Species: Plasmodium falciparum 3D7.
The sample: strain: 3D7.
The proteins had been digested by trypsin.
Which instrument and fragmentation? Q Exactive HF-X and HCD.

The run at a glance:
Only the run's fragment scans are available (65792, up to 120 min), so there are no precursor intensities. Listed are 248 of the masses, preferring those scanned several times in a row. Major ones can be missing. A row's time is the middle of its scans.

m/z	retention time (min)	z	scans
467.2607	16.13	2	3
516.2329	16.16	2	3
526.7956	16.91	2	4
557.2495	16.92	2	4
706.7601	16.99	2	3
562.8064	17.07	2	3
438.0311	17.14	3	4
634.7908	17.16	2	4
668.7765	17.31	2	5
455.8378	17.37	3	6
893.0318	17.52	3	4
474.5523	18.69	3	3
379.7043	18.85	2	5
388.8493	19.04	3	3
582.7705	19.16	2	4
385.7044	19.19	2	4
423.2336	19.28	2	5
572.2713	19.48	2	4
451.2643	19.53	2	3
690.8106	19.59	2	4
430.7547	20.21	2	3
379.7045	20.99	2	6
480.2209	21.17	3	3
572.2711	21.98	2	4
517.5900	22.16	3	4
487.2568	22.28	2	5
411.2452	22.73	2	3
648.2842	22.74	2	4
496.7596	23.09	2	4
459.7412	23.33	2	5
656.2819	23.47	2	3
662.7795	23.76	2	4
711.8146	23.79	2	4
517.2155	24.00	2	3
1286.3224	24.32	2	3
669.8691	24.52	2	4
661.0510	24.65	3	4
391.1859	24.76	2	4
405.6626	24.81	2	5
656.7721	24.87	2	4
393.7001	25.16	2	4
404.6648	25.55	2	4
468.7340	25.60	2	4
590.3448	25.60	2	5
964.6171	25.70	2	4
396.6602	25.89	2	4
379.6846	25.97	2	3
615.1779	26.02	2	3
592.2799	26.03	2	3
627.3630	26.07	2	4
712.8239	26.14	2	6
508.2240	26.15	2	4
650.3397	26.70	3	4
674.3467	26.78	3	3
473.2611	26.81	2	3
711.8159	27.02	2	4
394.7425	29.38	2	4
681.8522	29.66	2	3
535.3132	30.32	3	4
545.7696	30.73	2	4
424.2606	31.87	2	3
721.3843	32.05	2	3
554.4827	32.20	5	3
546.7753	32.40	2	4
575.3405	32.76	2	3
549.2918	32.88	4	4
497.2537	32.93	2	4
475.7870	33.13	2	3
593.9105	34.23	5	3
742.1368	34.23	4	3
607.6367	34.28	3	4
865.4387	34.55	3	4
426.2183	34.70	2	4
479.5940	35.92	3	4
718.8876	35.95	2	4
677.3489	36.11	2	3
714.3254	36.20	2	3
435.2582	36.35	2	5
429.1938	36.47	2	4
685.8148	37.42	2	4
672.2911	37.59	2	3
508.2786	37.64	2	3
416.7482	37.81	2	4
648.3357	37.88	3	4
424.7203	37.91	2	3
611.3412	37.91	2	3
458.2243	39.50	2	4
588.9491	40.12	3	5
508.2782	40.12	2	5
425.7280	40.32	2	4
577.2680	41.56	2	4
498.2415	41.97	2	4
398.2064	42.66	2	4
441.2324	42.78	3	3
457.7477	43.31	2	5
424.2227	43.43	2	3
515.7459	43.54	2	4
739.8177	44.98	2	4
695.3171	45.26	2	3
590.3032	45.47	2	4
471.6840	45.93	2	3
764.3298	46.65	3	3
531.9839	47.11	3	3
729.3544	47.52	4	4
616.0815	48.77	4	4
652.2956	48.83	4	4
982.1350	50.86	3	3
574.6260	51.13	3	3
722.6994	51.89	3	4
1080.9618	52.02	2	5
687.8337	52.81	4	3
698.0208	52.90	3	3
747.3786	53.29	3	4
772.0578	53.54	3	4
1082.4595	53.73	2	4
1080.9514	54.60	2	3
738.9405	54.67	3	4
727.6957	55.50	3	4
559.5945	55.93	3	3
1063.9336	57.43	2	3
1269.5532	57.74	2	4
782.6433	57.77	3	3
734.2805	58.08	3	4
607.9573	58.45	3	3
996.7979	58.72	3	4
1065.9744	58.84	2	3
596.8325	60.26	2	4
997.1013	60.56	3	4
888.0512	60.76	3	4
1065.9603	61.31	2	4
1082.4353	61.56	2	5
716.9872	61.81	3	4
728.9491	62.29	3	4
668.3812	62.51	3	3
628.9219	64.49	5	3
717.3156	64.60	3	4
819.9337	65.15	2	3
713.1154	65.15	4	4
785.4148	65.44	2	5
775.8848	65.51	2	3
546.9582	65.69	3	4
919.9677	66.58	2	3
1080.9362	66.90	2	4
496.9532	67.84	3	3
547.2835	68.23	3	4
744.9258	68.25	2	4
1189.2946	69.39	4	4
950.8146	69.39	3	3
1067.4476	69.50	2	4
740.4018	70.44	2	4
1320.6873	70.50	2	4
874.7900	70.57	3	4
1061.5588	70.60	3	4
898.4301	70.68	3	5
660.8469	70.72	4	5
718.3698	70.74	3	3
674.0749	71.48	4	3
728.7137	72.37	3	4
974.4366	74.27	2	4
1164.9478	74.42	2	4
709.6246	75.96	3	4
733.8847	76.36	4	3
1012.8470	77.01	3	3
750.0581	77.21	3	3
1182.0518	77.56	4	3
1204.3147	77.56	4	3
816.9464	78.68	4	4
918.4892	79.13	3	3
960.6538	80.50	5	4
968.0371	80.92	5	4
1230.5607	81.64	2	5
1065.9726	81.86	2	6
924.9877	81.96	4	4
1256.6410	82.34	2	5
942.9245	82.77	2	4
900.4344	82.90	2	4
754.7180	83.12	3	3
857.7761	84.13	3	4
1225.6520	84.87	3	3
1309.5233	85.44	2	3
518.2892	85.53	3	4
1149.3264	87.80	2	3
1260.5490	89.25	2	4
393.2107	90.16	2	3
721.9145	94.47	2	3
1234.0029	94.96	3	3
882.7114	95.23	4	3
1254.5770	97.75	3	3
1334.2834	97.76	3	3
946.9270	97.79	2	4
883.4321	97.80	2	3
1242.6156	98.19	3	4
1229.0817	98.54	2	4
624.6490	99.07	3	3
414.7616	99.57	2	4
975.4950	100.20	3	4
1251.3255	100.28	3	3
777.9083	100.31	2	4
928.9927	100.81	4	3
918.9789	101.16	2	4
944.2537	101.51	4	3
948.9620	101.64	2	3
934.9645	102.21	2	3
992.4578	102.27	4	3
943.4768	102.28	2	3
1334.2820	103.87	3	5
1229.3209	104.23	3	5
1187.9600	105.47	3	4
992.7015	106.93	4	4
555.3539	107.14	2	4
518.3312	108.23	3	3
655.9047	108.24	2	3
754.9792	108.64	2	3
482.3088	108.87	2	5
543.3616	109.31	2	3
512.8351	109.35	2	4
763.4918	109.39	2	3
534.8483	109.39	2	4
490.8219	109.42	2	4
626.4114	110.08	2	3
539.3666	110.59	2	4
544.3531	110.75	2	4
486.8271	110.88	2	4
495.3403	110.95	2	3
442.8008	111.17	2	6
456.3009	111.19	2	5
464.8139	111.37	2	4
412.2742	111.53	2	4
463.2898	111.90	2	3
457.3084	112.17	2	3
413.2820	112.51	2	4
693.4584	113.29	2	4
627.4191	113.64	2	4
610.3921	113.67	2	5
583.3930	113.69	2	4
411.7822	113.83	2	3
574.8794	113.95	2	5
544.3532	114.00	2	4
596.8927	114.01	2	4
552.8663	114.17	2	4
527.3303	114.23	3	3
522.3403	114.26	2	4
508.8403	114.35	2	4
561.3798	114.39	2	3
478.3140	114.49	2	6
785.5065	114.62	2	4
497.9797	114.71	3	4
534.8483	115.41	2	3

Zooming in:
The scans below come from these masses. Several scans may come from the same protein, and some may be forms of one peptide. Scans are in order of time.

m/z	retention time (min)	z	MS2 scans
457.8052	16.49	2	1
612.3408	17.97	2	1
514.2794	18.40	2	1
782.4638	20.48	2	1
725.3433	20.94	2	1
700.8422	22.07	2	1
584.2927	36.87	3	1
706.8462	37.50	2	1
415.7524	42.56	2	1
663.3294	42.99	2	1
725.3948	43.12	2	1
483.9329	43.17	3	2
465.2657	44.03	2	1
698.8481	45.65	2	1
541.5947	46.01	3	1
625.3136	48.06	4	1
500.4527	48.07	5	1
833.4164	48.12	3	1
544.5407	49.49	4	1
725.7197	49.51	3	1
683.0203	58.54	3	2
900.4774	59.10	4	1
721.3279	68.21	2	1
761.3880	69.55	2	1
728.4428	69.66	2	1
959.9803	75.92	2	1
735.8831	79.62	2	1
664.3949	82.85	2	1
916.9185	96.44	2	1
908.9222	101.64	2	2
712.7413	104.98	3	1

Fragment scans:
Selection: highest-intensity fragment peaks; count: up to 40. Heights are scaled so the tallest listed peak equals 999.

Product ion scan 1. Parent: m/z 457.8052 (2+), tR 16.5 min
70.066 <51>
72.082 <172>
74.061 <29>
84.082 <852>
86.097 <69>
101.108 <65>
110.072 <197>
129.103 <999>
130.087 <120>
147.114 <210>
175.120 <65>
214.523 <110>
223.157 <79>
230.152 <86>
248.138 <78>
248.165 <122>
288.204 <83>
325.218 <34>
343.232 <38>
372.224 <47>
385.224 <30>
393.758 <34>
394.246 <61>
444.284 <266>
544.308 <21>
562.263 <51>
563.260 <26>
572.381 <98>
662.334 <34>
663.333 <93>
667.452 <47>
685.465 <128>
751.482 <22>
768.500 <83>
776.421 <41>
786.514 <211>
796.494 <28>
Peptide: KTLKPVTK
Chance of being right: 99%
Source protein: 60S ribosomal protein L31 (PF3D7_0503800, Q8I463)
Annotated peaks:
m/z 147.114: y_1
m/z 248.165: y_2
m/z 444.284: y_4
m/z 572.381: y_5
m/z 685.465: y_6
m/z 786.514: y_7
m/z 393.758: y_7^2
m/z 230.152: b_2
m/z 343.232: b_3
m/z 667.452: b_6
m/z 768.500: b_7
m/z 129.103: y_1-18
m/z 130.087: y_1-17
m/z 751.482: b_7-17
m/z 101.108: a_1
m/z 70.066: imm. P
m/z 72.082: imm. V
m/z 74.061: imm. T
m/z 84.082: imm. K-17
m/z 86.097: imm. L/I

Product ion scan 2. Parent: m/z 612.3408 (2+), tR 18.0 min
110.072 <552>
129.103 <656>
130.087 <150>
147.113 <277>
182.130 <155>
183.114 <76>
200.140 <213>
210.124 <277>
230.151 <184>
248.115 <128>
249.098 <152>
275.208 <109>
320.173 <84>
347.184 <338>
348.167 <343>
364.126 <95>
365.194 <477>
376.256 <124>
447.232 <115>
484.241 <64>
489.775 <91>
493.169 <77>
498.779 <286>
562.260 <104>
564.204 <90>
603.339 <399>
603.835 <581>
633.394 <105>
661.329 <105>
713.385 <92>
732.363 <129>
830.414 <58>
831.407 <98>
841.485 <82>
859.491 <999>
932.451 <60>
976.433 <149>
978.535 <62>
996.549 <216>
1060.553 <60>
Peptide: QVHPETGVTKK
Chance of being right: 99%
Source protein: Histone H2B (PF3D7_0714000, Q8IBV7)
Annotated peaks:
m/z 147.113: y_1
m/z 275.208: y_2
m/z 376.256: y_3
m/z 633.394: y_6
m/z 859.491: y_8
m/z 996.549: y_9
m/z 498.779: y_9^2
m/z 365.194: b_3
m/z 129.103: y_1-18
m/z 130.087: y_1-17
m/z 841.485: y_8-18
m/z 978.535: y_9-18
m/z 489.775: y_9-18^2
m/z 210.124: b_2-18
m/z 347.184: b_3-18
m/z 348.167: b_3-17
m/z 830.414: b_8-18
m/z 831.407: b_8-17
m/z 932.451: b_9-17
m/z 1060.553: b_10-17
m/z 200.140: a_2
m/z 603.339: precursor-18^2
m/z 230.151: int TK
m/z 484.241: int PETGV
m/z 110.072: imm. H
m/z 603.835: precursor-18^2+i

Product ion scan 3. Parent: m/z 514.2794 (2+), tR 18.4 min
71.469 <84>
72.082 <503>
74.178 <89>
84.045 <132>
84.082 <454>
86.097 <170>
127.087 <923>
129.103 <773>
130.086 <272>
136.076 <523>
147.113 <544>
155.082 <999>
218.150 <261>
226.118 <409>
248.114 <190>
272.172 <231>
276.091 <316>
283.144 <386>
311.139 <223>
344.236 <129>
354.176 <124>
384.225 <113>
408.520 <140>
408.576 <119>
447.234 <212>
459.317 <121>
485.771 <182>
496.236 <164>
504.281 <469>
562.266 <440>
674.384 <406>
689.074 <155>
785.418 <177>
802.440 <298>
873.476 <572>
Peptide: GPAQK[Acetyl]SQAAK
Chance of being right: 90%
Source protein: Histone H2B (PF3D7_0714000, Q8IBV7)
Annotated peaks:
m/z 147.113: y_1
m/z 218.150: y_2
m/z 504.281: y_5
m/z 674.384: y_6
m/z 802.440: y_7
m/z 873.476: y_8
m/z 485.771: y_9^2
m/z 155.082: b_2
m/z 226.118: b_3
m/z 354.176: b_4
m/z 129.103: y_1-18
m/z 130.086: y_1-17
m/z 785.418: y_7-17
m/z 127.087: a_2
m/z 84.045: imm. Q-17
m/z 84.082: imm. K-17

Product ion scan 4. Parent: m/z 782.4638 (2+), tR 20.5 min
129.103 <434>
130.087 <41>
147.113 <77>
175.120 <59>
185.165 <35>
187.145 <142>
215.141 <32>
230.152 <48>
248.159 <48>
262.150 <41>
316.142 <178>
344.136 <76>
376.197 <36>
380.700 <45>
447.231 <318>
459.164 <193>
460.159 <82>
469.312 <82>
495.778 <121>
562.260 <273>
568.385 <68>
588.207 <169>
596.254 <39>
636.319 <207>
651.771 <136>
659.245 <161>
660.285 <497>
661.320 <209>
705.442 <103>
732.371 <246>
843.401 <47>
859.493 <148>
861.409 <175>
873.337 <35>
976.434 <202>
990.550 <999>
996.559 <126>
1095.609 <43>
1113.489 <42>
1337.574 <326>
Against scan 2, the neutral mass is about 340.25 Da heavier. The peaks in common include that scan's y_1, y_8 and y_9. Shifted by that mass: scan 2's b_3 to 705.442 (b_6 here).
Peptide: VLKQVHPETGVTKK
Chance of being right: 90%
Source protein: Histone H2B (PF3D7_0714000, Q8IBV7)
Annotated peaks:
m/z 147.113: y_1
m/z 859.493: y_8
m/z 996.559: y_9
m/z 1095.609: y_10
m/z 469.312: b_4
m/z 568.385: b_5
m/z 705.442: b_6
m/z 129.103: y_1-18
m/z 130.087: y_1-17
m/z 185.165: a_2

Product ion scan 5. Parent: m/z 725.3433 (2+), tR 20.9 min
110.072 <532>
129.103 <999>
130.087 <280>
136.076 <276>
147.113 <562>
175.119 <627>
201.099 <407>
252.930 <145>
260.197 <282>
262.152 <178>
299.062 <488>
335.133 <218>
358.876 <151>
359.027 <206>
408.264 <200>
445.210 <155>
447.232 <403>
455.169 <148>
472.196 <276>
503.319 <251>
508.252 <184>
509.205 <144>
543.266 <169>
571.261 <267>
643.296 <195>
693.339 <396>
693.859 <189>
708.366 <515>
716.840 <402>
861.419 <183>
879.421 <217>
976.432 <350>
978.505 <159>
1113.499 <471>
Peptide: NGYHVM[Oxidation]NDDKLK
Chance of being right: 99%
Source protein: High molecular weight rhoptry protein 2 (RhopH2, C0H571)
Annotated peaks:
m/z 147.113: y_1
m/z 260.197: y_2
m/z 503.319: y_4
m/z 879.421: y_7
m/z 978.505: y_8
m/z 335.133: b_3
m/z 472.196: b_4
m/z 571.261: b_5
m/z 129.103: y_1-18
m/z 130.087: y_1-17
m/z 861.419: y_7-18
m/z 455.169: b_4-17
m/z 643.296: b_11-18^2
m/z 543.266: a_5
m/z 716.840: precursor-17^2
m/z 110.072: imm. H
m/z 136.076: imm. Y

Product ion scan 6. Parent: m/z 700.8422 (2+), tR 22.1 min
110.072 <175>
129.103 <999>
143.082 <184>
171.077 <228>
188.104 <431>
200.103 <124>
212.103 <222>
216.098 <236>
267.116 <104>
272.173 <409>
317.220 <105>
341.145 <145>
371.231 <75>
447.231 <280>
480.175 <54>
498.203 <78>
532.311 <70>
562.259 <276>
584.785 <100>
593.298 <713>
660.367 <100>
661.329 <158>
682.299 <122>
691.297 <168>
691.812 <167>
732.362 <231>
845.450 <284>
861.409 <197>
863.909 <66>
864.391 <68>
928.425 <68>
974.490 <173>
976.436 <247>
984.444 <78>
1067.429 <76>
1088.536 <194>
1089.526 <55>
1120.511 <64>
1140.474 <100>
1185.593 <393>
Peptide: NTPNEGQQNTGLK
Chance of being right: 99%
Source protein: Erythrocyte membrane protein 3 (PF3D7_0201900, O96124)
Annotated peaks:
m/z 317.220: y_3
m/z 532.311: y_5
m/z 660.367: y_6
m/z 845.450: y_8
m/z 974.490: y_9
m/z 1088.536: y_10
m/z 1185.593: y_11
m/z 593.298: y_11^2
m/z 216.098: b_2
m/z 129.103: y_1-18
m/z 584.785: y_11-17^2
m/z 188.104: a_2
m/z 341.145: int PNE

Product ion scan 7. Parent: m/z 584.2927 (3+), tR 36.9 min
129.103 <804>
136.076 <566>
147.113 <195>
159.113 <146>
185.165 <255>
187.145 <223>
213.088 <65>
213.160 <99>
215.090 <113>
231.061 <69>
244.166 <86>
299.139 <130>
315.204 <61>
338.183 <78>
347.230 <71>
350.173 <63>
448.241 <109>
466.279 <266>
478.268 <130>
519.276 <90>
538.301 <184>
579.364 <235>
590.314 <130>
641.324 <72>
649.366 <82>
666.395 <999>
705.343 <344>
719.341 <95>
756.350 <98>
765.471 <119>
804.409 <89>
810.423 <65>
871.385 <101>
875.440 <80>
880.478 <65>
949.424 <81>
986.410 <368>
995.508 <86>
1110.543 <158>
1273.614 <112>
Peptide: KSVYYDDDVSLYRK
Chance of being right: 99%
Source protein: High molecular weight rhoptry protein 2 (RhopH2, C0H571)
Annotated peaks:
m/z 147.113: y_1
m/z 466.279: y_3
m/z 579.364: y_4
m/z 666.395: y_5
m/z 765.471: y_6
m/z 995.508: y_8
m/z 1110.543: y_9
m/z 1273.614: y_10
m/z 315.204: b_3
m/z 478.268: b_4
m/z 641.324: b_5
m/z 756.350: b_6
m/z 871.385: b_7
m/z 986.410: b_8
m/z 129.103: y_1-18
m/z 649.366: y_5-17
m/z 231.061: int DD
m/z 350.173: int SVY
m/z 136.076: imm. Y

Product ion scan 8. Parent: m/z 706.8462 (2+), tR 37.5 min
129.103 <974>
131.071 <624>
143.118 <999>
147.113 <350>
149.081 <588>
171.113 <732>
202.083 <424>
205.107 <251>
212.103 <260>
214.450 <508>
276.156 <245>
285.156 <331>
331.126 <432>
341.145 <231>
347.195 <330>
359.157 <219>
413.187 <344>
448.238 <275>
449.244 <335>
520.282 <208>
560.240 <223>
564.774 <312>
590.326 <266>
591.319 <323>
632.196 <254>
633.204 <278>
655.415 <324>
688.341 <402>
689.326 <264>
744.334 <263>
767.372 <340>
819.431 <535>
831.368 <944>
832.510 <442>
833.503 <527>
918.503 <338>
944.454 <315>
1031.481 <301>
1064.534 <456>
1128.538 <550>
Peptide: AVNPSISSTM[Oxidation]YRA
Chance of being right: 99%
Source protein: Early transcribed membrane protein 2 (PF3D7_0202500, O96128)
Annotated peaks:
m/z 744.334: y_6
m/z 831.368: y_7
m/z 944.454: y_8
m/z 1031.481: y_9
m/z 1128.538: y_10
m/z 564.774: y_10^2
m/z 171.113: b_2
m/z 285.156: b_3
m/z 767.372: y_7-64
m/z 1064.534: y_10-64
m/z 143.118: a_2
Looks chimeric with: SNEYVTQLNSTR (2+, m/z 706.34): b_2 202.083, b_3 331.126, y_5 590.326, y_7 819.431, y_8 918.503

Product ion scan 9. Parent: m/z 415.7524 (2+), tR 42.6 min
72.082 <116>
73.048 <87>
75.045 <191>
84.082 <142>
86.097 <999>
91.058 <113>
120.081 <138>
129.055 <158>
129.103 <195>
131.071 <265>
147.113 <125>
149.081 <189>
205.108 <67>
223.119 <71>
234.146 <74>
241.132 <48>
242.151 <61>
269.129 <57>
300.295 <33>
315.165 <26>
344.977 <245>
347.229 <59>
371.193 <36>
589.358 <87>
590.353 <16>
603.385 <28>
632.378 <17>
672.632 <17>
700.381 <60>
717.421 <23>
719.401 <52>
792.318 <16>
Peptide: LQEILSK
Chance of being right: 90%
Lower-ranked matches: LQEIISK (confidence 10%)
These differ only by I and L, which have the same mass.
Source protein: U3 small nucleolar RNA-associated protein 21, putative (PF3D7_1357700, A0A5K1K903)
Annotated peaks, taking the likeliest candidate:
m/z 147.113: y_1
m/z 234.146: y_2
m/z 347.229: y_3
m/z 589.358: y_5
m/z 717.421: y_6
m/z 242.151: b_2
m/z 371.193: b_3
m/z 129.103: y_1-18
m/z 84.082: imm. K-17
m/z 86.097: imm. L/I

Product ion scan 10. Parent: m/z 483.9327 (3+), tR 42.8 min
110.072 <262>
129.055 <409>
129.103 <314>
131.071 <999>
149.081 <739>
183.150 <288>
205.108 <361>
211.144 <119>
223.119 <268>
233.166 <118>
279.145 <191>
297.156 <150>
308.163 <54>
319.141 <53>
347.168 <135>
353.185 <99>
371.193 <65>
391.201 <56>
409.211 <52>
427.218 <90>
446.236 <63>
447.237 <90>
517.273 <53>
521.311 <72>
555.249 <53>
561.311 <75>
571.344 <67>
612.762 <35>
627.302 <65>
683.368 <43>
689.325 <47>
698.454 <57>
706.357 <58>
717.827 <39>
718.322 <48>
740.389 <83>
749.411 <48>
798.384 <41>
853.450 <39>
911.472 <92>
Peptide: QSLPIIDHVYHK
Chance of being right: 90%
Source protein: High molecular weight rhoptry protein 2 (RhopH2, C0H571)
Annotated peaks:
m/z 447.237: y_3
m/z 683.368: y_5
m/z 798.384: y_6
m/z 911.472: y_7
m/z 561.311: y_9^2
m/z 129.103: y_1-18
m/z 409.211: b_4-17
m/z 521.311: b_5-18
m/z 749.411: b_7-18
m/z 110.072: imm. H

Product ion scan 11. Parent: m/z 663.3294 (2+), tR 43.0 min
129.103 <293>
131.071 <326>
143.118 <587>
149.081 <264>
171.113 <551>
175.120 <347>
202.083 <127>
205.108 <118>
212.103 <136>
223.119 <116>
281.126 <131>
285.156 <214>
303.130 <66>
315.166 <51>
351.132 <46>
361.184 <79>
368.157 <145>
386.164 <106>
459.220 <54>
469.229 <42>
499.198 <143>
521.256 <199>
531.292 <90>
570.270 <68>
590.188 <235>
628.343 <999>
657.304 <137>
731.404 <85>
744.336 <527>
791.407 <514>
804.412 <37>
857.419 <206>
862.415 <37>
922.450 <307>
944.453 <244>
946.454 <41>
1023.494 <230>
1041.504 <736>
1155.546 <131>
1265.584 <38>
Compared with scan 8, the neutral mass is about 87.03 Da lighter. The peaks in common include that scan's b_2 and b_3. Shifted by that mass, divided by the ion's charge: scan 8's y_6 to 657.304 (y_5 here), y_7 to 744.336 (y_6 here), y_9 to 944.453 (y_8 here), y_10 to 1041.504 (y_9 here), y_10^2 to 521.256 (y_9^2 here).
Peptide: AVNPSISSTMYR
Chance of being right: 99%
Source protein: Early transcribed membrane protein 2 (PF3D7_0202500, O96128)
Annotated peaks:
m/z 175.120: y_1
m/z 469.229: y_3
m/z 570.270: y_4
m/z 657.304: y_5
m/z 744.336: y_6
m/z 944.453: y_8
m/z 1041.504: y_9
m/z 521.256: y_9^2
m/z 1155.546: y_10
m/z 171.113: b_2
m/z 285.156: b_3
m/z 1023.494: y_9-18
m/z 143.118: a_2
m/z 212.103: int NP

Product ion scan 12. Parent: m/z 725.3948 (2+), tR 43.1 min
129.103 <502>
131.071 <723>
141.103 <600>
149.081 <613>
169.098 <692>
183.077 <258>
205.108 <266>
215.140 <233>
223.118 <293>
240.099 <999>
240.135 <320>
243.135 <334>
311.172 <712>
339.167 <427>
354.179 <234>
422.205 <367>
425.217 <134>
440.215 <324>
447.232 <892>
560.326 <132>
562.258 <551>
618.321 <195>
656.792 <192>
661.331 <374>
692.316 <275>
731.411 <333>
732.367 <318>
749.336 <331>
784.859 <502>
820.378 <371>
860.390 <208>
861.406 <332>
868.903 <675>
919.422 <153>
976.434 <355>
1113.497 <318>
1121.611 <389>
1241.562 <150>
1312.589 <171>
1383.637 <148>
Peptide: QSLPIIDHVYHK
Chance of being right: 60%
Source protein: High molecular weight rhoptry protein 2 (RhopH2, C0H571), if the peptide is right
Annotated peaks:
m/z 447.232: y_3
m/z 1121.611: y_9
m/z 129.103: y_1-18
m/z 311.172: b_3-18

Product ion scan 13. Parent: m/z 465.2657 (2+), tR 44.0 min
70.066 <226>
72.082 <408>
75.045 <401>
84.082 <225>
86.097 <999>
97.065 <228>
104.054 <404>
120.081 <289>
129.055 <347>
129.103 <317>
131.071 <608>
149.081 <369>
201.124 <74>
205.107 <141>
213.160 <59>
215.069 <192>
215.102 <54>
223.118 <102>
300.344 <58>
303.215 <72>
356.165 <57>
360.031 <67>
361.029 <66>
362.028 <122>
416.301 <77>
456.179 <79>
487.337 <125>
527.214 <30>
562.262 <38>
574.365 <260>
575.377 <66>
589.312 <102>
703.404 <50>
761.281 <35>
Peptide: [Gln->pyro-Glu]-QLMSAIRK
Chance of being right: 99%
Source protein: High molecular weight rhoptry protein 2 (RhopH2, C0H571)
Annotated peaks:
m/z 303.215: y_2
m/z 416.301: y_3
m/z 487.337: y_4
m/z 574.365: y_5
m/z 356.165: b_3
m/z 129.103: y_1-18
m/z 84.082: imm. K-17
m/z 86.097: imm. L/I
m/z 104.054: imm. M

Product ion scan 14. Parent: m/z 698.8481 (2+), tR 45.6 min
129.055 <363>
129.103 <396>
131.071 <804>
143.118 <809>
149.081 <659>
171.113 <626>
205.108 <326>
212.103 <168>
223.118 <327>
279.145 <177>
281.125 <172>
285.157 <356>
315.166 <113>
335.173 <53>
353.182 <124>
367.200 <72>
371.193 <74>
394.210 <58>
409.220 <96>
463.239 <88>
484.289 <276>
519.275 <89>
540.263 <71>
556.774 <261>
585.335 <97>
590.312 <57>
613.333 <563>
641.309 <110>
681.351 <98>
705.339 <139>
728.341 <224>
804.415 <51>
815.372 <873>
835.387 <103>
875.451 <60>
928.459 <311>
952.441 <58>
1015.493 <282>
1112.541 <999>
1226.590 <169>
Against scan 8, this peptide measures about 16.00 Da lighter. The peaks in common include scan 8's b_2 and b_3. Shifted by that mass: scan 8's y_6 to 728.341, y_7 to 815.372, y_8 to 928.459, y_9 to 1015.493, y_10 to 1112.541.
Peptide: AVNPSISSTMYRA
Chance of being right: 99%
Source protein: Early transcribed membrane protein 2 (PF3D7_0202500, O96128)
Annotated peaks:
m/z 409.220: y_3
m/z 540.263: y_4
m/z 641.309: y_5
m/z 728.341: y_6
m/z 815.372: y_7
m/z 928.459: y_8
m/z 1015.493: y_9
m/z 1112.541: y_10
m/z 556.774: y_10^2
m/z 1226.590: y_11
m/z 171.113: b_2
m/z 285.157: b_3
m/z 143.118: a_2
m/z 212.103: int NP

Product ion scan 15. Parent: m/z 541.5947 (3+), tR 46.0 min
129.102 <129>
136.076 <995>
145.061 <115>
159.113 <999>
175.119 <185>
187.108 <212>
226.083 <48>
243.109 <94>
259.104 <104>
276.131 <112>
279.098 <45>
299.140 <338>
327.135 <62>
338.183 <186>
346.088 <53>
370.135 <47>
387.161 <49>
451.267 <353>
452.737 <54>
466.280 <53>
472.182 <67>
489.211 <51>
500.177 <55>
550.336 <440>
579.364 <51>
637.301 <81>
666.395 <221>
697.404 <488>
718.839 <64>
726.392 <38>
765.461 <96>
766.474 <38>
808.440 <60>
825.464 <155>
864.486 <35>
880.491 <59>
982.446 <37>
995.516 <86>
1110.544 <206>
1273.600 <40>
Compared with scan 7, this peptide measures about 128.09 Da lighter. Shared peaks include scan 7's y_3, y_4, y_5, y_6, y_8, y_9 and y_10. Moved by the same mass: scan 7's b_3 to 187.108 (b_2 here).
Peptide: SVYYDDDVSLYRK
Chance of being right: 99%
Source protein: High molecular weight rhoptry protein 2 (RhopH2, C0H571)
Annotated peaks:
m/z 466.280: y_3
m/z 579.364: y_4
m/z 666.395: y_5
m/z 765.461: y_6
m/z 880.491: y_7
m/z 995.516: y_8
m/z 1110.544: y_9
m/z 1273.600: y_10
m/z 637.301: y_10^2
m/z 718.839: y_11^2
m/z 187.108: b_2
m/z 129.102: y_1-18
m/z 159.113: a_2
m/z 279.098: int YD
m/z 299.140: int YY-28
m/z 327.135: int YY
m/z 346.088: int DDD
m/z 136.076: imm. Y

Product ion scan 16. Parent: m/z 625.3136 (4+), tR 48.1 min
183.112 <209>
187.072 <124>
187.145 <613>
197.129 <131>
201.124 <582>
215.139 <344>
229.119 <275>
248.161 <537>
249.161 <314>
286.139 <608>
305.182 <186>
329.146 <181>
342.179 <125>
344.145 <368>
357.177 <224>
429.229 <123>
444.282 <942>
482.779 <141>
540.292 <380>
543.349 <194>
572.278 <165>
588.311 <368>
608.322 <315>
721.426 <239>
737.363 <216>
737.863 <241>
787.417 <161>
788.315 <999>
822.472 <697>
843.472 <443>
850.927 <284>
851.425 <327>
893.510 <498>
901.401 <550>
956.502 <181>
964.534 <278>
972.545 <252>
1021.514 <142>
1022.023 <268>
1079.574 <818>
Peptide: IDDINNLNIYEHKETMHLSAK
Chance of being right: 90%
Source protein: High molecular weight rhoptry protein 2 (RhopH2, C0H571)
Annotated peaks:
m/z 305.182: y_3
m/z 787.417: y_7
m/z 737.363: y_12^2
m/z 850.927: y_14^2
m/z 1021.514: y_17^2
m/z 229.119: b_2
m/z 344.145: b_3
m/z 201.124: a_2
m/z 737.863: y_12^2+i
m/z 851.425: y_14^2+i
m/z 1022.023: y_17^2+i
Looks chimeric with: GRGSAEDDLKNWVPVTK (3+, m/z 624.66): y_2 248.161, y_4 444.282, y_5 543.349, b_8 788.315, y_7 843.472, b_9 901.401

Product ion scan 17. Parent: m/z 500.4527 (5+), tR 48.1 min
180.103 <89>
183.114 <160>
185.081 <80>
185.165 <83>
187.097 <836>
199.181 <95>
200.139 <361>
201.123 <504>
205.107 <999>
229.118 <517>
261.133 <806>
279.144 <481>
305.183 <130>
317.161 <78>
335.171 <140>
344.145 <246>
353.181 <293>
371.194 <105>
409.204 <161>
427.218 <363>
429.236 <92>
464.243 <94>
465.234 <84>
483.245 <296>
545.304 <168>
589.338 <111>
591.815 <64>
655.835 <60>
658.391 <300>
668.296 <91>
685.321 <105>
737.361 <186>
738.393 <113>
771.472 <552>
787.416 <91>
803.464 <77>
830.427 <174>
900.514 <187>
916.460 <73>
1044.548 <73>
Same neutral mass as scan 16, at another charge and at about the same time. The peaks in common include that scan's b_2, b_3, y_3, y_7 and y_12^2.
Peptide: IDDINNLNIYEHKETMHLSAK
Chance of being right: 90%
Source protein: High molecular weight rhoptry protein 2 (RhopH2, C0H571)
Annotated peaks:
m/z 305.183: y_3
m/z 787.416: y_7
m/z 916.460: y_8
m/z 1044.548: y_9
m/z 655.835: y_11^2
m/z 737.361: y_12^2
m/z 229.118: b_2
m/z 344.145: b_3
m/z 685.321: b_6
m/z 200.139: y_2-18
m/z 335.171: y_6-17^2
m/z 668.296: b_6-17
m/z 201.123: a_2

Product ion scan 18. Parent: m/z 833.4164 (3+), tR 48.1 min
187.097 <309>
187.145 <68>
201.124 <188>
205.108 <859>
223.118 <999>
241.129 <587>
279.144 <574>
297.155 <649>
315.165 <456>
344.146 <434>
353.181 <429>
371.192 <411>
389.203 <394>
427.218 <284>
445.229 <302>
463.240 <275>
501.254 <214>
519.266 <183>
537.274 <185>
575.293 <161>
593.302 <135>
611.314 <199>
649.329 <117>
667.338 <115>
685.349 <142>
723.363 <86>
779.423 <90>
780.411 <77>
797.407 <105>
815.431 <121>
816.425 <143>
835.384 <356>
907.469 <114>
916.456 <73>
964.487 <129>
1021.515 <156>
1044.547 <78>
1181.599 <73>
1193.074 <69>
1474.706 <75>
Same neutral mass as scan 17, in a different charge state and at about the same time. The peaks in common include scan 17's b_3, y_8 and y_9.
Peptide: IDDINNLNIYEHKETMHLSAK
Chance of being right: 90%
Source protein: High molecular weight rhoptry protein 2 (RhopH2, C0H571)
Annotated peaks:
m/z 916.456: y_8
m/z 1044.547: y_9
m/z 1181.599: y_10
m/z 907.469: y_15^2
m/z 964.487: y_16^2
m/z 1021.515: y_17^2
m/z 1193.074: y_20^2
m/z 344.146: b_3
m/z 201.124: a_2

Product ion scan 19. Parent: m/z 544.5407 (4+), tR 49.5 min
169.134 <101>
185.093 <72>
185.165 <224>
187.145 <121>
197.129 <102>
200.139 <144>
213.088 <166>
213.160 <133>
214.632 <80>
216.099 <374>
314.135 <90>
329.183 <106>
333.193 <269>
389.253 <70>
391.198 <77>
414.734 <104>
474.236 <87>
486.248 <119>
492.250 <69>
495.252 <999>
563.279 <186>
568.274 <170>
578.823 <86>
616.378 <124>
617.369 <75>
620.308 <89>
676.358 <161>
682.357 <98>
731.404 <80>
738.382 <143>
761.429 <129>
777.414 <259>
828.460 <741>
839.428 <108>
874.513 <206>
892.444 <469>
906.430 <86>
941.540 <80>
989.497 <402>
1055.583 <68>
Peptide: KDFTQTNALTNLPNLDNKK
Chance of being right: 99%
Source protein: High molecular weight rhoptry protein 2 (RhopH2, C0H571)
Annotated peaks:
m/z 389.253: y_3
m/z 617.369: y_5
m/z 731.404: y_6
m/z 828.460: y_7
m/z 414.734: y_7^2
m/z 941.540: y_8
m/z 1055.583: y_9
m/z 578.823: y_10^2
m/z 391.198: b_3
m/z 492.250: b_4
m/z 620.308: b_5
m/z 906.430: b_8
m/z 474.236: b_4-18
m/z 329.183: int LTN
m/z 682.357: int PNLDNK

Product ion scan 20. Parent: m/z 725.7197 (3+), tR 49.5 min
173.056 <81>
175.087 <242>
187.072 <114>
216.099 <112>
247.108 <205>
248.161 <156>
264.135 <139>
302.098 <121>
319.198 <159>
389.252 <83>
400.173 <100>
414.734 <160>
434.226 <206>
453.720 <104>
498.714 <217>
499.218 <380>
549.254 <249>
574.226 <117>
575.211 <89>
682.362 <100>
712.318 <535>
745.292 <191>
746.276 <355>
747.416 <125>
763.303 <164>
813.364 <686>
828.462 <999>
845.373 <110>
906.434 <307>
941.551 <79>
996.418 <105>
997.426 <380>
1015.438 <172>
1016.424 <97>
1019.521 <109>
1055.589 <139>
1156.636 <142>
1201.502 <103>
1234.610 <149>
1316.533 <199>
Same neutral mass as scan 19, at another charge and at about the same time. Shared peaks include scan 19's b_8, y_3, y_7, y_7^2, y_8 and y_9.
Peptide: KDFTQTNALTNLPNLDNKK
Chance of being right: 90%
Source protein: High molecular weight rhoptry protein 2 (RhopH2, C0H571)
Annotated peaks:
m/z 389.252: y_3
m/z 828.462: y_7
m/z 414.734: y_7^2
m/z 941.551: y_8
m/z 1055.589: y_9
m/z 1156.636: y_10
m/z 906.434: b_8
m/z 453.720: b_8^2
m/z 1019.521: b_9
m/z 1234.610: b_11

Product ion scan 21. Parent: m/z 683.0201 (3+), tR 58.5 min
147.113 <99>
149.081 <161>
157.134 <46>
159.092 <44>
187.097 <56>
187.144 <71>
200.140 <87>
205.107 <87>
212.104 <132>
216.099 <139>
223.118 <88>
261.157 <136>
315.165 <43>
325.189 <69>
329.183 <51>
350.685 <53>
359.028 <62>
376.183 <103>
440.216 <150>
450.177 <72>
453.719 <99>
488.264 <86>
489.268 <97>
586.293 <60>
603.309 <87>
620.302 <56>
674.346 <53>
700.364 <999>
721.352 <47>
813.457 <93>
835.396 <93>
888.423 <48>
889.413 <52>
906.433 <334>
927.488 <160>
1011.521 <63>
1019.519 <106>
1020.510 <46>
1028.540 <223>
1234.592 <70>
Relative to scan 19, this peptide measures about 128.10 Da lighter. The peaks in common include that scan's b_5 and b_8. Shifted by that mass, divided by the ion's charge: that scan's y_3 to 261.157 (y_2 here), y_5 to 489.268 (y_4 here), y_6 to 603.309 (y_5 here), y_7 to 700.364 (y_6 here), y_7^2 to 350.685 (y_6^2 here).
Peptide: KDFTQTNALTNLPNLDNK
Chance of being right: 99%
Source protein: High molecular weight rhoptry protein 2 (RhopH2, C0H571)
Annotated peaks:
m/z 147.113: y_1
m/z 261.157: y_2
m/z 376.183: y_3
m/z 489.268: y_4
m/z 603.309: y_5
m/z 700.364: y_6
m/z 350.685: y_6^2
m/z 813.457: y_7
m/z 927.488: y_8
m/z 1028.540: y_9
m/z 620.302: b_5
m/z 721.352: b_6
m/z 835.396: b_7
m/z 906.433: b_8
m/z 453.719: b_8^2
m/z 1019.519: b_9
m/z 674.346: b_12^2
m/z 1011.521: y_9-17
m/z 187.097: b_3-18^2
m/z 888.423: b_8-18
m/z 889.413: b_8-17
m/z 212.104: int PN
m/z 216.099: int TN
m/z 325.189: int NLP
m/z 329.183: int LTN
m/z 440.216: int PNLD

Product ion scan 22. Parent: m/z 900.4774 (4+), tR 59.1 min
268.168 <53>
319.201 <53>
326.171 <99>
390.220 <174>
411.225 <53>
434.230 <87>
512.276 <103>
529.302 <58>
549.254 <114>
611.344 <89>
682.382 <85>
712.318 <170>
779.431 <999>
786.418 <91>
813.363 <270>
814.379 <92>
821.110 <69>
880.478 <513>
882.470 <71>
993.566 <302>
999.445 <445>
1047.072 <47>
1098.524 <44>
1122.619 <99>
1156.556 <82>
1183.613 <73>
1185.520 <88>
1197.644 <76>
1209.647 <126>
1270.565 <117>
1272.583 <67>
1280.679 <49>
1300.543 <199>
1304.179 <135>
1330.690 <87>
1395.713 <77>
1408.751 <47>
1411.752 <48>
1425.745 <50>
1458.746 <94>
Peptide: no reliable match

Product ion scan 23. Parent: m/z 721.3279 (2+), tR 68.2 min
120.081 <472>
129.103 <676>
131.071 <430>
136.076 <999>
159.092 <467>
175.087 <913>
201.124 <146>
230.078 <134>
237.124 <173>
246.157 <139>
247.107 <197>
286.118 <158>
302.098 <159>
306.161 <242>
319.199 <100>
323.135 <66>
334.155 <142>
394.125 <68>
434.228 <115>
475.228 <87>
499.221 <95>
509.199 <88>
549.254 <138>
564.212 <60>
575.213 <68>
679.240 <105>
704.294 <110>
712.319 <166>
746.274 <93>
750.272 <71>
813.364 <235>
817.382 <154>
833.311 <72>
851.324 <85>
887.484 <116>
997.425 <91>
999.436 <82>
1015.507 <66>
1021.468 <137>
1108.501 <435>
Peptide: FWSGFLNDNDAR
Chance of being right: 99%
Source protein: Uncharacterized protein (PF3D7_1024500, Q8IJG0)
Annotated peaks:
m/z 246.157: y_2
m/z 475.228: y_4
m/z 704.294: y_6
m/z 817.382: y_7
m/z 1021.468: y_9
m/z 1108.501: y_10
m/z 334.155: b_2
m/z 306.161: a_2
m/z 712.319: precursor-18^2
m/z 120.081: imm. F
m/z 159.092: imm. W

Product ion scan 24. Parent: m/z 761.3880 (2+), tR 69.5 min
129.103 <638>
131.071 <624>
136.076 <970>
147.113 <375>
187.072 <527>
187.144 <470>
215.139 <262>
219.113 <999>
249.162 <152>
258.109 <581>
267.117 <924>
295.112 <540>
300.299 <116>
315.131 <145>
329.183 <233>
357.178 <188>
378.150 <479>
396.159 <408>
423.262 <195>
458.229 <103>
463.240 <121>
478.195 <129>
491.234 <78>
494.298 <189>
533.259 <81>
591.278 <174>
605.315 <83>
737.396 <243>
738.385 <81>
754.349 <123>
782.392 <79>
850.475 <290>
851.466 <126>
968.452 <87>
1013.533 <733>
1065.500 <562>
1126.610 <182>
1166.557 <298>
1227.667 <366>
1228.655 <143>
Peptide: YMTIYINEAYIK
Chance of being right: 99%
Source protein: High molecular weight rhoptry protein 2 (RhopH2, C0H571)
Annotated peaks:
m/z 147.113: y_1
m/z 423.262: y_3
m/z 494.298: y_4
m/z 850.475: y_7
m/z 1013.533: y_8
m/z 1126.610: y_9
m/z 1227.667: y_10
m/z 295.112: b_2
m/z 396.159: b_3
m/z 129.103: y_1-18
m/z 378.150: b_3-18
m/z 491.234: b_4-18
m/z 267.117: a_2
m/z 187.144: int TI-28
m/z 215.139: int TI
m/z 315.131: int NEA
m/z 357.178: int INE
m/z 478.195: int NEAY
m/z 136.076: imm. Y

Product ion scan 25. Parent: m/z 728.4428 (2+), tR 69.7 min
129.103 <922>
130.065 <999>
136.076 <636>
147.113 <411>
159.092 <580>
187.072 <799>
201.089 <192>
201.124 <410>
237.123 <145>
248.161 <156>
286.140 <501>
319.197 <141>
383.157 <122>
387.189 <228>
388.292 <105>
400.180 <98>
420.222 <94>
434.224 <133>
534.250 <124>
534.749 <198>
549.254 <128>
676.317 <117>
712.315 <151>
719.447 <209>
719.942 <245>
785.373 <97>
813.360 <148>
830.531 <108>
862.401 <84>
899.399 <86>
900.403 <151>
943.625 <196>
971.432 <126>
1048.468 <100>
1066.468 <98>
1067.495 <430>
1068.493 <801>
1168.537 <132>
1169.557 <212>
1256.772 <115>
Peptide: QAAELLESIILKK
Chance of being right: 90%
Source protein: High molecular weight rhoptry protein 2 (RhopH2, C0H571)
Annotated peaks:
m/z 147.113: y_1
m/z 388.292: y_3
m/z 830.531: y_7
m/z 943.625: y_8
m/z 1256.772: y_11
m/z 400.180: b_4
m/z 129.103: y_1-18
m/z 383.157: b_4-17
m/z 719.447: precursor-18^2
m/z 719.942: precursor-17^2

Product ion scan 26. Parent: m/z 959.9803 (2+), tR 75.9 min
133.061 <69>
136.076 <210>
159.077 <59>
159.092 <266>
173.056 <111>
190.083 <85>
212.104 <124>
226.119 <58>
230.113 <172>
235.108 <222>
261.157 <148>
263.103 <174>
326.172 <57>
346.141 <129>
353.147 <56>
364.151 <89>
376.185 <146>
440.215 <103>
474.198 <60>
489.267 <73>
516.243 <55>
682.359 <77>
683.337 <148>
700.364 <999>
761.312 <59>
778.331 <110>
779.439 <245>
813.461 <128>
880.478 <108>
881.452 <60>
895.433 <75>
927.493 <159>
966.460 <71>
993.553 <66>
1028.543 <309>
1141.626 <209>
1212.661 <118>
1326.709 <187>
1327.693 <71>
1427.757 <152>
Against scan 21, this peptide measures about 128.09 Da lighter. The peaks in common include scan 21's y_2, y_3, y_4, y_6, y_8 and y_9. Moved by the same mass: that scan's b_8 to 778.331 (b_7 here).
Peptide: DFTQTNALTNLPNLDNK
Chance of being right: 99%
Source protein: High molecular weight rhoptry protein 2 (RhopH2, C0H571)
Annotated peaks:
m/z 261.157: y_2
m/z 376.185: y_3
m/z 489.267: y_4
m/z 700.364: y_6
m/z 927.493: y_8
m/z 1028.543: y_9
m/z 1141.626: y_10
m/z 1212.661: y_11
m/z 1326.709: y_12
m/z 1427.757: y_13
m/z 263.103: b_2
m/z 364.151: b_3
m/z 778.331: b_7
m/z 682.359: y_6-18
m/z 683.337: y_6-17
m/z 346.141: b_3-18
m/z 474.198: b_4-18
m/z 761.312: b_7-17
m/z 235.108: a_2
m/z 212.104: int PN
m/z 230.113: int TQ
m/z 440.215: int PNLD

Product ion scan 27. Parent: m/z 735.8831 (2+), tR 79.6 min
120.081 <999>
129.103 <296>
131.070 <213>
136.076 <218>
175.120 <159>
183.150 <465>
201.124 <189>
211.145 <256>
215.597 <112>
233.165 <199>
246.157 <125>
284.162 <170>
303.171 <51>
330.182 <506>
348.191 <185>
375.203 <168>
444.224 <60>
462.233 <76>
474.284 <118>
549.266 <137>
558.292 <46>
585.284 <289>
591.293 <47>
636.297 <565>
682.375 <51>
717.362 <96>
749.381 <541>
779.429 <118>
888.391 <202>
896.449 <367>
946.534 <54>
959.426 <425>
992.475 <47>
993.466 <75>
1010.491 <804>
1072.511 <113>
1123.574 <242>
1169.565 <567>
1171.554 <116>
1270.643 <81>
Peptide: LSFINFISSSEAR
Chance of being right: 99%
Source protein: Nicotinamide/nicotinic acid mononucleotide adenylyltransferase (PF3D7_1327600, Q8IE38)
Annotated peaks:
m/z 175.120: y_1
m/z 246.157: y_2
m/z 375.203: y_3
m/z 462.233: y_4
m/z 549.266: y_5
m/z 636.297: y_6
m/z 749.381: y_7
m/z 896.449: y_8
m/z 1010.491: y_9
m/z 1123.574: y_10
m/z 1270.643: y_11
m/z 201.124: b_2
m/z 348.191: b_3
m/z 444.224: y_4-18
m/z 992.475: y_9-18
m/z 993.466: y_9-17
m/z 330.182: b_3-18
m/z 558.292: b_5-17
m/z 120.081: imm. F

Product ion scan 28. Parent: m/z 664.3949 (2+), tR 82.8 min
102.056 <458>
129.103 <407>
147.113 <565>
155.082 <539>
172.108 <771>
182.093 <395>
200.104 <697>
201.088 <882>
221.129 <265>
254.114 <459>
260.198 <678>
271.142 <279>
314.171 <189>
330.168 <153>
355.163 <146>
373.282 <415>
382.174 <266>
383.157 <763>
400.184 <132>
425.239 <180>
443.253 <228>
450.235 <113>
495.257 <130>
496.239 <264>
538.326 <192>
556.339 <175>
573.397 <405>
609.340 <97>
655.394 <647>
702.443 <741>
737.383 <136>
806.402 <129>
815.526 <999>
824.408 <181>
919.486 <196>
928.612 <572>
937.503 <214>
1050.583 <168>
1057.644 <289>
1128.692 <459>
Relative to scan 25, the neutral mass is about 128.10 Da lighter. The peaks in common include that scan's b_4 and y_1. Shifted by that mass: that scan's y_3 to 260.198 (y_2 here), y_7 to 702.443 (y_6 here), y_8 to 815.526 (y_7 here), y_11 to 1128.692 (y_10 here).
Peptide: QAAELLESIILK
Chance of being right: 99%
Source protein: High molecular weight rhoptry protein 2 (RhopH2, C0H571)
Annotated peaks:
m/z 147.113: y_1
m/z 260.198: y_2
m/z 373.282: y_3
m/z 573.397: y_5
m/z 702.443: y_6
m/z 815.526: y_7
m/z 928.612: y_8
m/z 1057.644: y_9
m/z 1128.692: y_10
m/z 200.104: b_2
m/z 271.142: b_3
m/z 400.184: b_4
m/z 129.103: y_1-18
m/z 556.339: y_10-17^2
m/z 182.093: b_2-18
m/z 254.114: b_3-17
m/z 382.174: b_4-18
m/z 383.157: b_4-17
m/z 495.257: b_5-18
m/z 496.239: b_5-17
m/z 737.383: b_7-18
m/z 937.503: b_9-18
m/z 1050.583: b_10-18
m/z 172.108: a_2
m/z 655.394: precursor-18^2
m/z 201.088: int AE
m/z 314.171: int AEL
m/z 330.168: int LES
m/z 443.253: int LLES
m/z 102.056: imm. E

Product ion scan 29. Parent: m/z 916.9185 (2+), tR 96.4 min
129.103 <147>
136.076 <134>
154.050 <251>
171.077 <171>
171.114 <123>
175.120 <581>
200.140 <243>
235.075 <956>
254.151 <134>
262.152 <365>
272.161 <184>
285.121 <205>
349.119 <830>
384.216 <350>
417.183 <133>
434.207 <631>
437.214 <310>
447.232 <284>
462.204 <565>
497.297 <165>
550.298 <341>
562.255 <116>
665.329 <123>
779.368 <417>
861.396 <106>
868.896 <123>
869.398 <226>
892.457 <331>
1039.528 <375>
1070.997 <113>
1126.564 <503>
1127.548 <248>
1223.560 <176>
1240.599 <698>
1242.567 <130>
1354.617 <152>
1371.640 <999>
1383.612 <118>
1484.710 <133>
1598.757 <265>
Peptide: SM[Oxidation]NIMNSFINDIFDR
Chance of being right: 99%
Source protein: Histone H2B (PF3D7_0714000, Q8IBV7)
Annotated peaks:
m/z 175.120: y_1
m/z 437.214: y_3
m/z 550.298: y_4
m/z 665.329: y_5
m/z 779.368: y_6
m/z 892.457: y_7
m/z 1039.528: y_8
m/z 1126.564: y_9
m/z 1240.599: y_10
m/z 1371.640: y_11
m/z 1484.710: y_12
m/z 1598.757: y_13
m/z 235.075: b_2
m/z 349.119: b_3
m/z 462.204: b_4
m/z 1223.560: y_10-17
m/z 1354.617: y_11-17
m/z 171.077: b_2-64
m/z 285.121: b_3-64
m/z 434.207: a_4

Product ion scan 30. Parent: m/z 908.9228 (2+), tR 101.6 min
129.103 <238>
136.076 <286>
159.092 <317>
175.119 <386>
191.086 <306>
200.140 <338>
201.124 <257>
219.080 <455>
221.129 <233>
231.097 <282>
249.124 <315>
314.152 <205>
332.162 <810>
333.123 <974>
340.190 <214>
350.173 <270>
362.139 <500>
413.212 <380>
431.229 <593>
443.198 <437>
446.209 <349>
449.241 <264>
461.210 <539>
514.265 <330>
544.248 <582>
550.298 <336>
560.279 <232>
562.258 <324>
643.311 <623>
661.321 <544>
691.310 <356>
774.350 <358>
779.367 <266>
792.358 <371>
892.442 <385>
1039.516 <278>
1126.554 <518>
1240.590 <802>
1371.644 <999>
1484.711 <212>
Against scan 29, the neutral mass is about 15.99 Da lighter. The peaks in common include scan 29's y_4, y_6, y_7, y_8, y_9, y_10, y_11 and y_12. Shifted by that mass: scan 29's b_2 to 219.080, b_3 to 333.123, b_4 to 446.209.
Peptide: SMNIMNSFINDIFDR
Chance of being right: 99%
Source protein: Histone H2B (PF3D7_0714000, Q8IBV7)
Annotated peaks:
m/z 175.119: y_1
m/z 550.298: y_4
m/z 779.367: y_6
m/z 892.442: y_7
m/z 1039.516: y_8
m/z 1126.554: y_9
m/z 1240.590: y_10
m/z 1371.644: y_11
m/z 1484.711: y_12
m/z 219.080: b_2
m/z 333.123: b_3
m/z 446.209: b_4
m/z 191.086: a_2

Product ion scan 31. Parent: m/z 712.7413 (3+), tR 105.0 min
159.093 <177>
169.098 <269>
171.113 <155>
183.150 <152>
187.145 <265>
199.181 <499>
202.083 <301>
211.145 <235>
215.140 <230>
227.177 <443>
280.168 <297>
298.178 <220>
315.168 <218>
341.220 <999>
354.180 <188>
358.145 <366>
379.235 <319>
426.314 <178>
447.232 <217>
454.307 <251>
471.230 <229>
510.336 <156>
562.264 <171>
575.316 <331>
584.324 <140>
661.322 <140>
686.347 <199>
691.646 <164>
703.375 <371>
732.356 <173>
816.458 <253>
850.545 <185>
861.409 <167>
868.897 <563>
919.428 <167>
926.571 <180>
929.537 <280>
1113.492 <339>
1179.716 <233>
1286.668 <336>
Peptide: IINIPLSVPMELLQSVQNK
Chance of being right: 90%
Source protein: EF-hand calcium-binding domain-containing protein, putative (PF3D7_1025000, Q8IJF4)
Annotated peaks:
m/z 575.316: y_5
m/z 703.375: y_6
m/z 816.458: y_7
m/z 929.537: y_8
m/z 1286.668: y_11
m/z 227.177: b_2
m/z 341.220: b_3
m/z 454.307: b_4
m/z 850.545: b_8
m/z 686.347: y_6-17
m/z 199.181: a_2
m/z 280.168: int PLS-18
m/z 298.178: int PLS
m/z 315.168: int QSV
m/z 358.145: int PME
m/z 471.230: int PMEL

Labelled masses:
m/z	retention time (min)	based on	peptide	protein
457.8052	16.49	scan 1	KTLKPVTK	60S ribosomal protein L31 (Q8I463)
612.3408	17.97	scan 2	QVHPETGVTKK	Histone H2B (Q8IBV7)
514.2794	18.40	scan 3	GPAQK[Acetyl]SQAAK	Histone H2B (Q8IBV7)
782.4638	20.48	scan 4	VLKQVHPETGVTKK	Histone H2B (Q8IBV7)
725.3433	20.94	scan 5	NGYHVM[Oxidation]NDDKLK	RhopH2
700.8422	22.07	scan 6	NTPNEGQQNTGLK	Erythrocyte membrane protein 3 (O96124)
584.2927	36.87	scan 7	KSVYYDDDVSLYRK	RhopH2
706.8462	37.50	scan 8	AVNPSISSTM[Oxidation]YRA	Early transcribed membrane protein 2 (O96128)
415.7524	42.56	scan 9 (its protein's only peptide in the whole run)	LQEILSK	U3 small nucleolar RNA-associated protein 21, putative (A0A5K1K903) (rests on one peptide)
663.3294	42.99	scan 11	AVNPSISSTMYR	Early transcribed membrane protein 2 (O96128)
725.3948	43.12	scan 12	QSLPIIDHVYHK (uncertain)	RhopH2, if the peptide is right
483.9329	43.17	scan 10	QSLPIIDHVYHK	RhopH2
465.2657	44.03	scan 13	[Gln->pyro-Glu]-QLMSAIRK	RhopH2
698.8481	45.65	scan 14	AVNPSISSTMYRA	Early transcribed membrane protein 2 (O96128)
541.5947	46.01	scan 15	SVYYDDDVSLYRK	RhopH2
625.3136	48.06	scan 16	IDDINNLNIYEHKETMHLSAK	RhopH2
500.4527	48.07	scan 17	IDDINNLNIYEHKETMHLSAK	RhopH2
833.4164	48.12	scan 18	IDDINNLNIYEHKETMHLSAK	RhopH2
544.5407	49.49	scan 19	KDFTQTNALTNLPNLDNKK	RhopH2
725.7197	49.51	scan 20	KDFTQTNALTNLPNLDNKK	RhopH2
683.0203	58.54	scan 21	KDFTQTNALTNLPNLDNK	RhopH2
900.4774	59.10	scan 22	unassigned	-
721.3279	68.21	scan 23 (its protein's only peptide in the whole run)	FWSGFLNDNDAR	Uncharacterized protein (Q8IJG0) (rests on one peptide)
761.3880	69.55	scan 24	YMTIYINEAYIK	RhopH2
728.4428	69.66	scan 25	QAAELLESIILKK	RhopH2
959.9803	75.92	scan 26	DFTQTNALTNLPNLDNK	RhopH2
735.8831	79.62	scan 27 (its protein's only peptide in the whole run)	LSFINFISSSEAR	Nicotinamide/nicotinic acid mononucleotide adenylyltransferase (Q8IE38) (rests on one peptide)
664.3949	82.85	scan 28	QAAELLESIILK	RhopH2
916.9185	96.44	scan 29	SM[Oxidation]NIMNSFINDIFDR	Histone H2B (Q8IBV7)
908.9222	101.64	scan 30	SMNIMNSFINDIFDR	Histone H2B (Q8IBV7)
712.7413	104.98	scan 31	IINIPLSVPMELLQSVQNK	EF-hand calcium-binding domain-containing protein, putative (Q8IJF4)

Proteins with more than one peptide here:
- Scans 2, 3, 4, 29 and 30: 4 peptides of Histone H2B (PF3D7_0714000, Q8IBV7). These scans cover residues 5-14 and 41-69 of its 123 residues.
- Scans 5, 7, 10, 13, 15, 16, 17, 18, 19, 20, 21, 24, 25, 26 and 28: 12 peptides of High molecular weight rhoptry protein 2 (RhopH2, C0H571). These scans cover residues 323-343, 363-370, 476-494, 632-643, 771-782, 833-846, 953-965 and 1255-1266 of its 1378 residues. Scan 12 may belong here too.
- Scans 8, 11 and 14: 2 peptides of Early transcribed membrane protein 2 (PF3D7_0202500, O96128). These scans cover residues 94-106 of its 106 residues.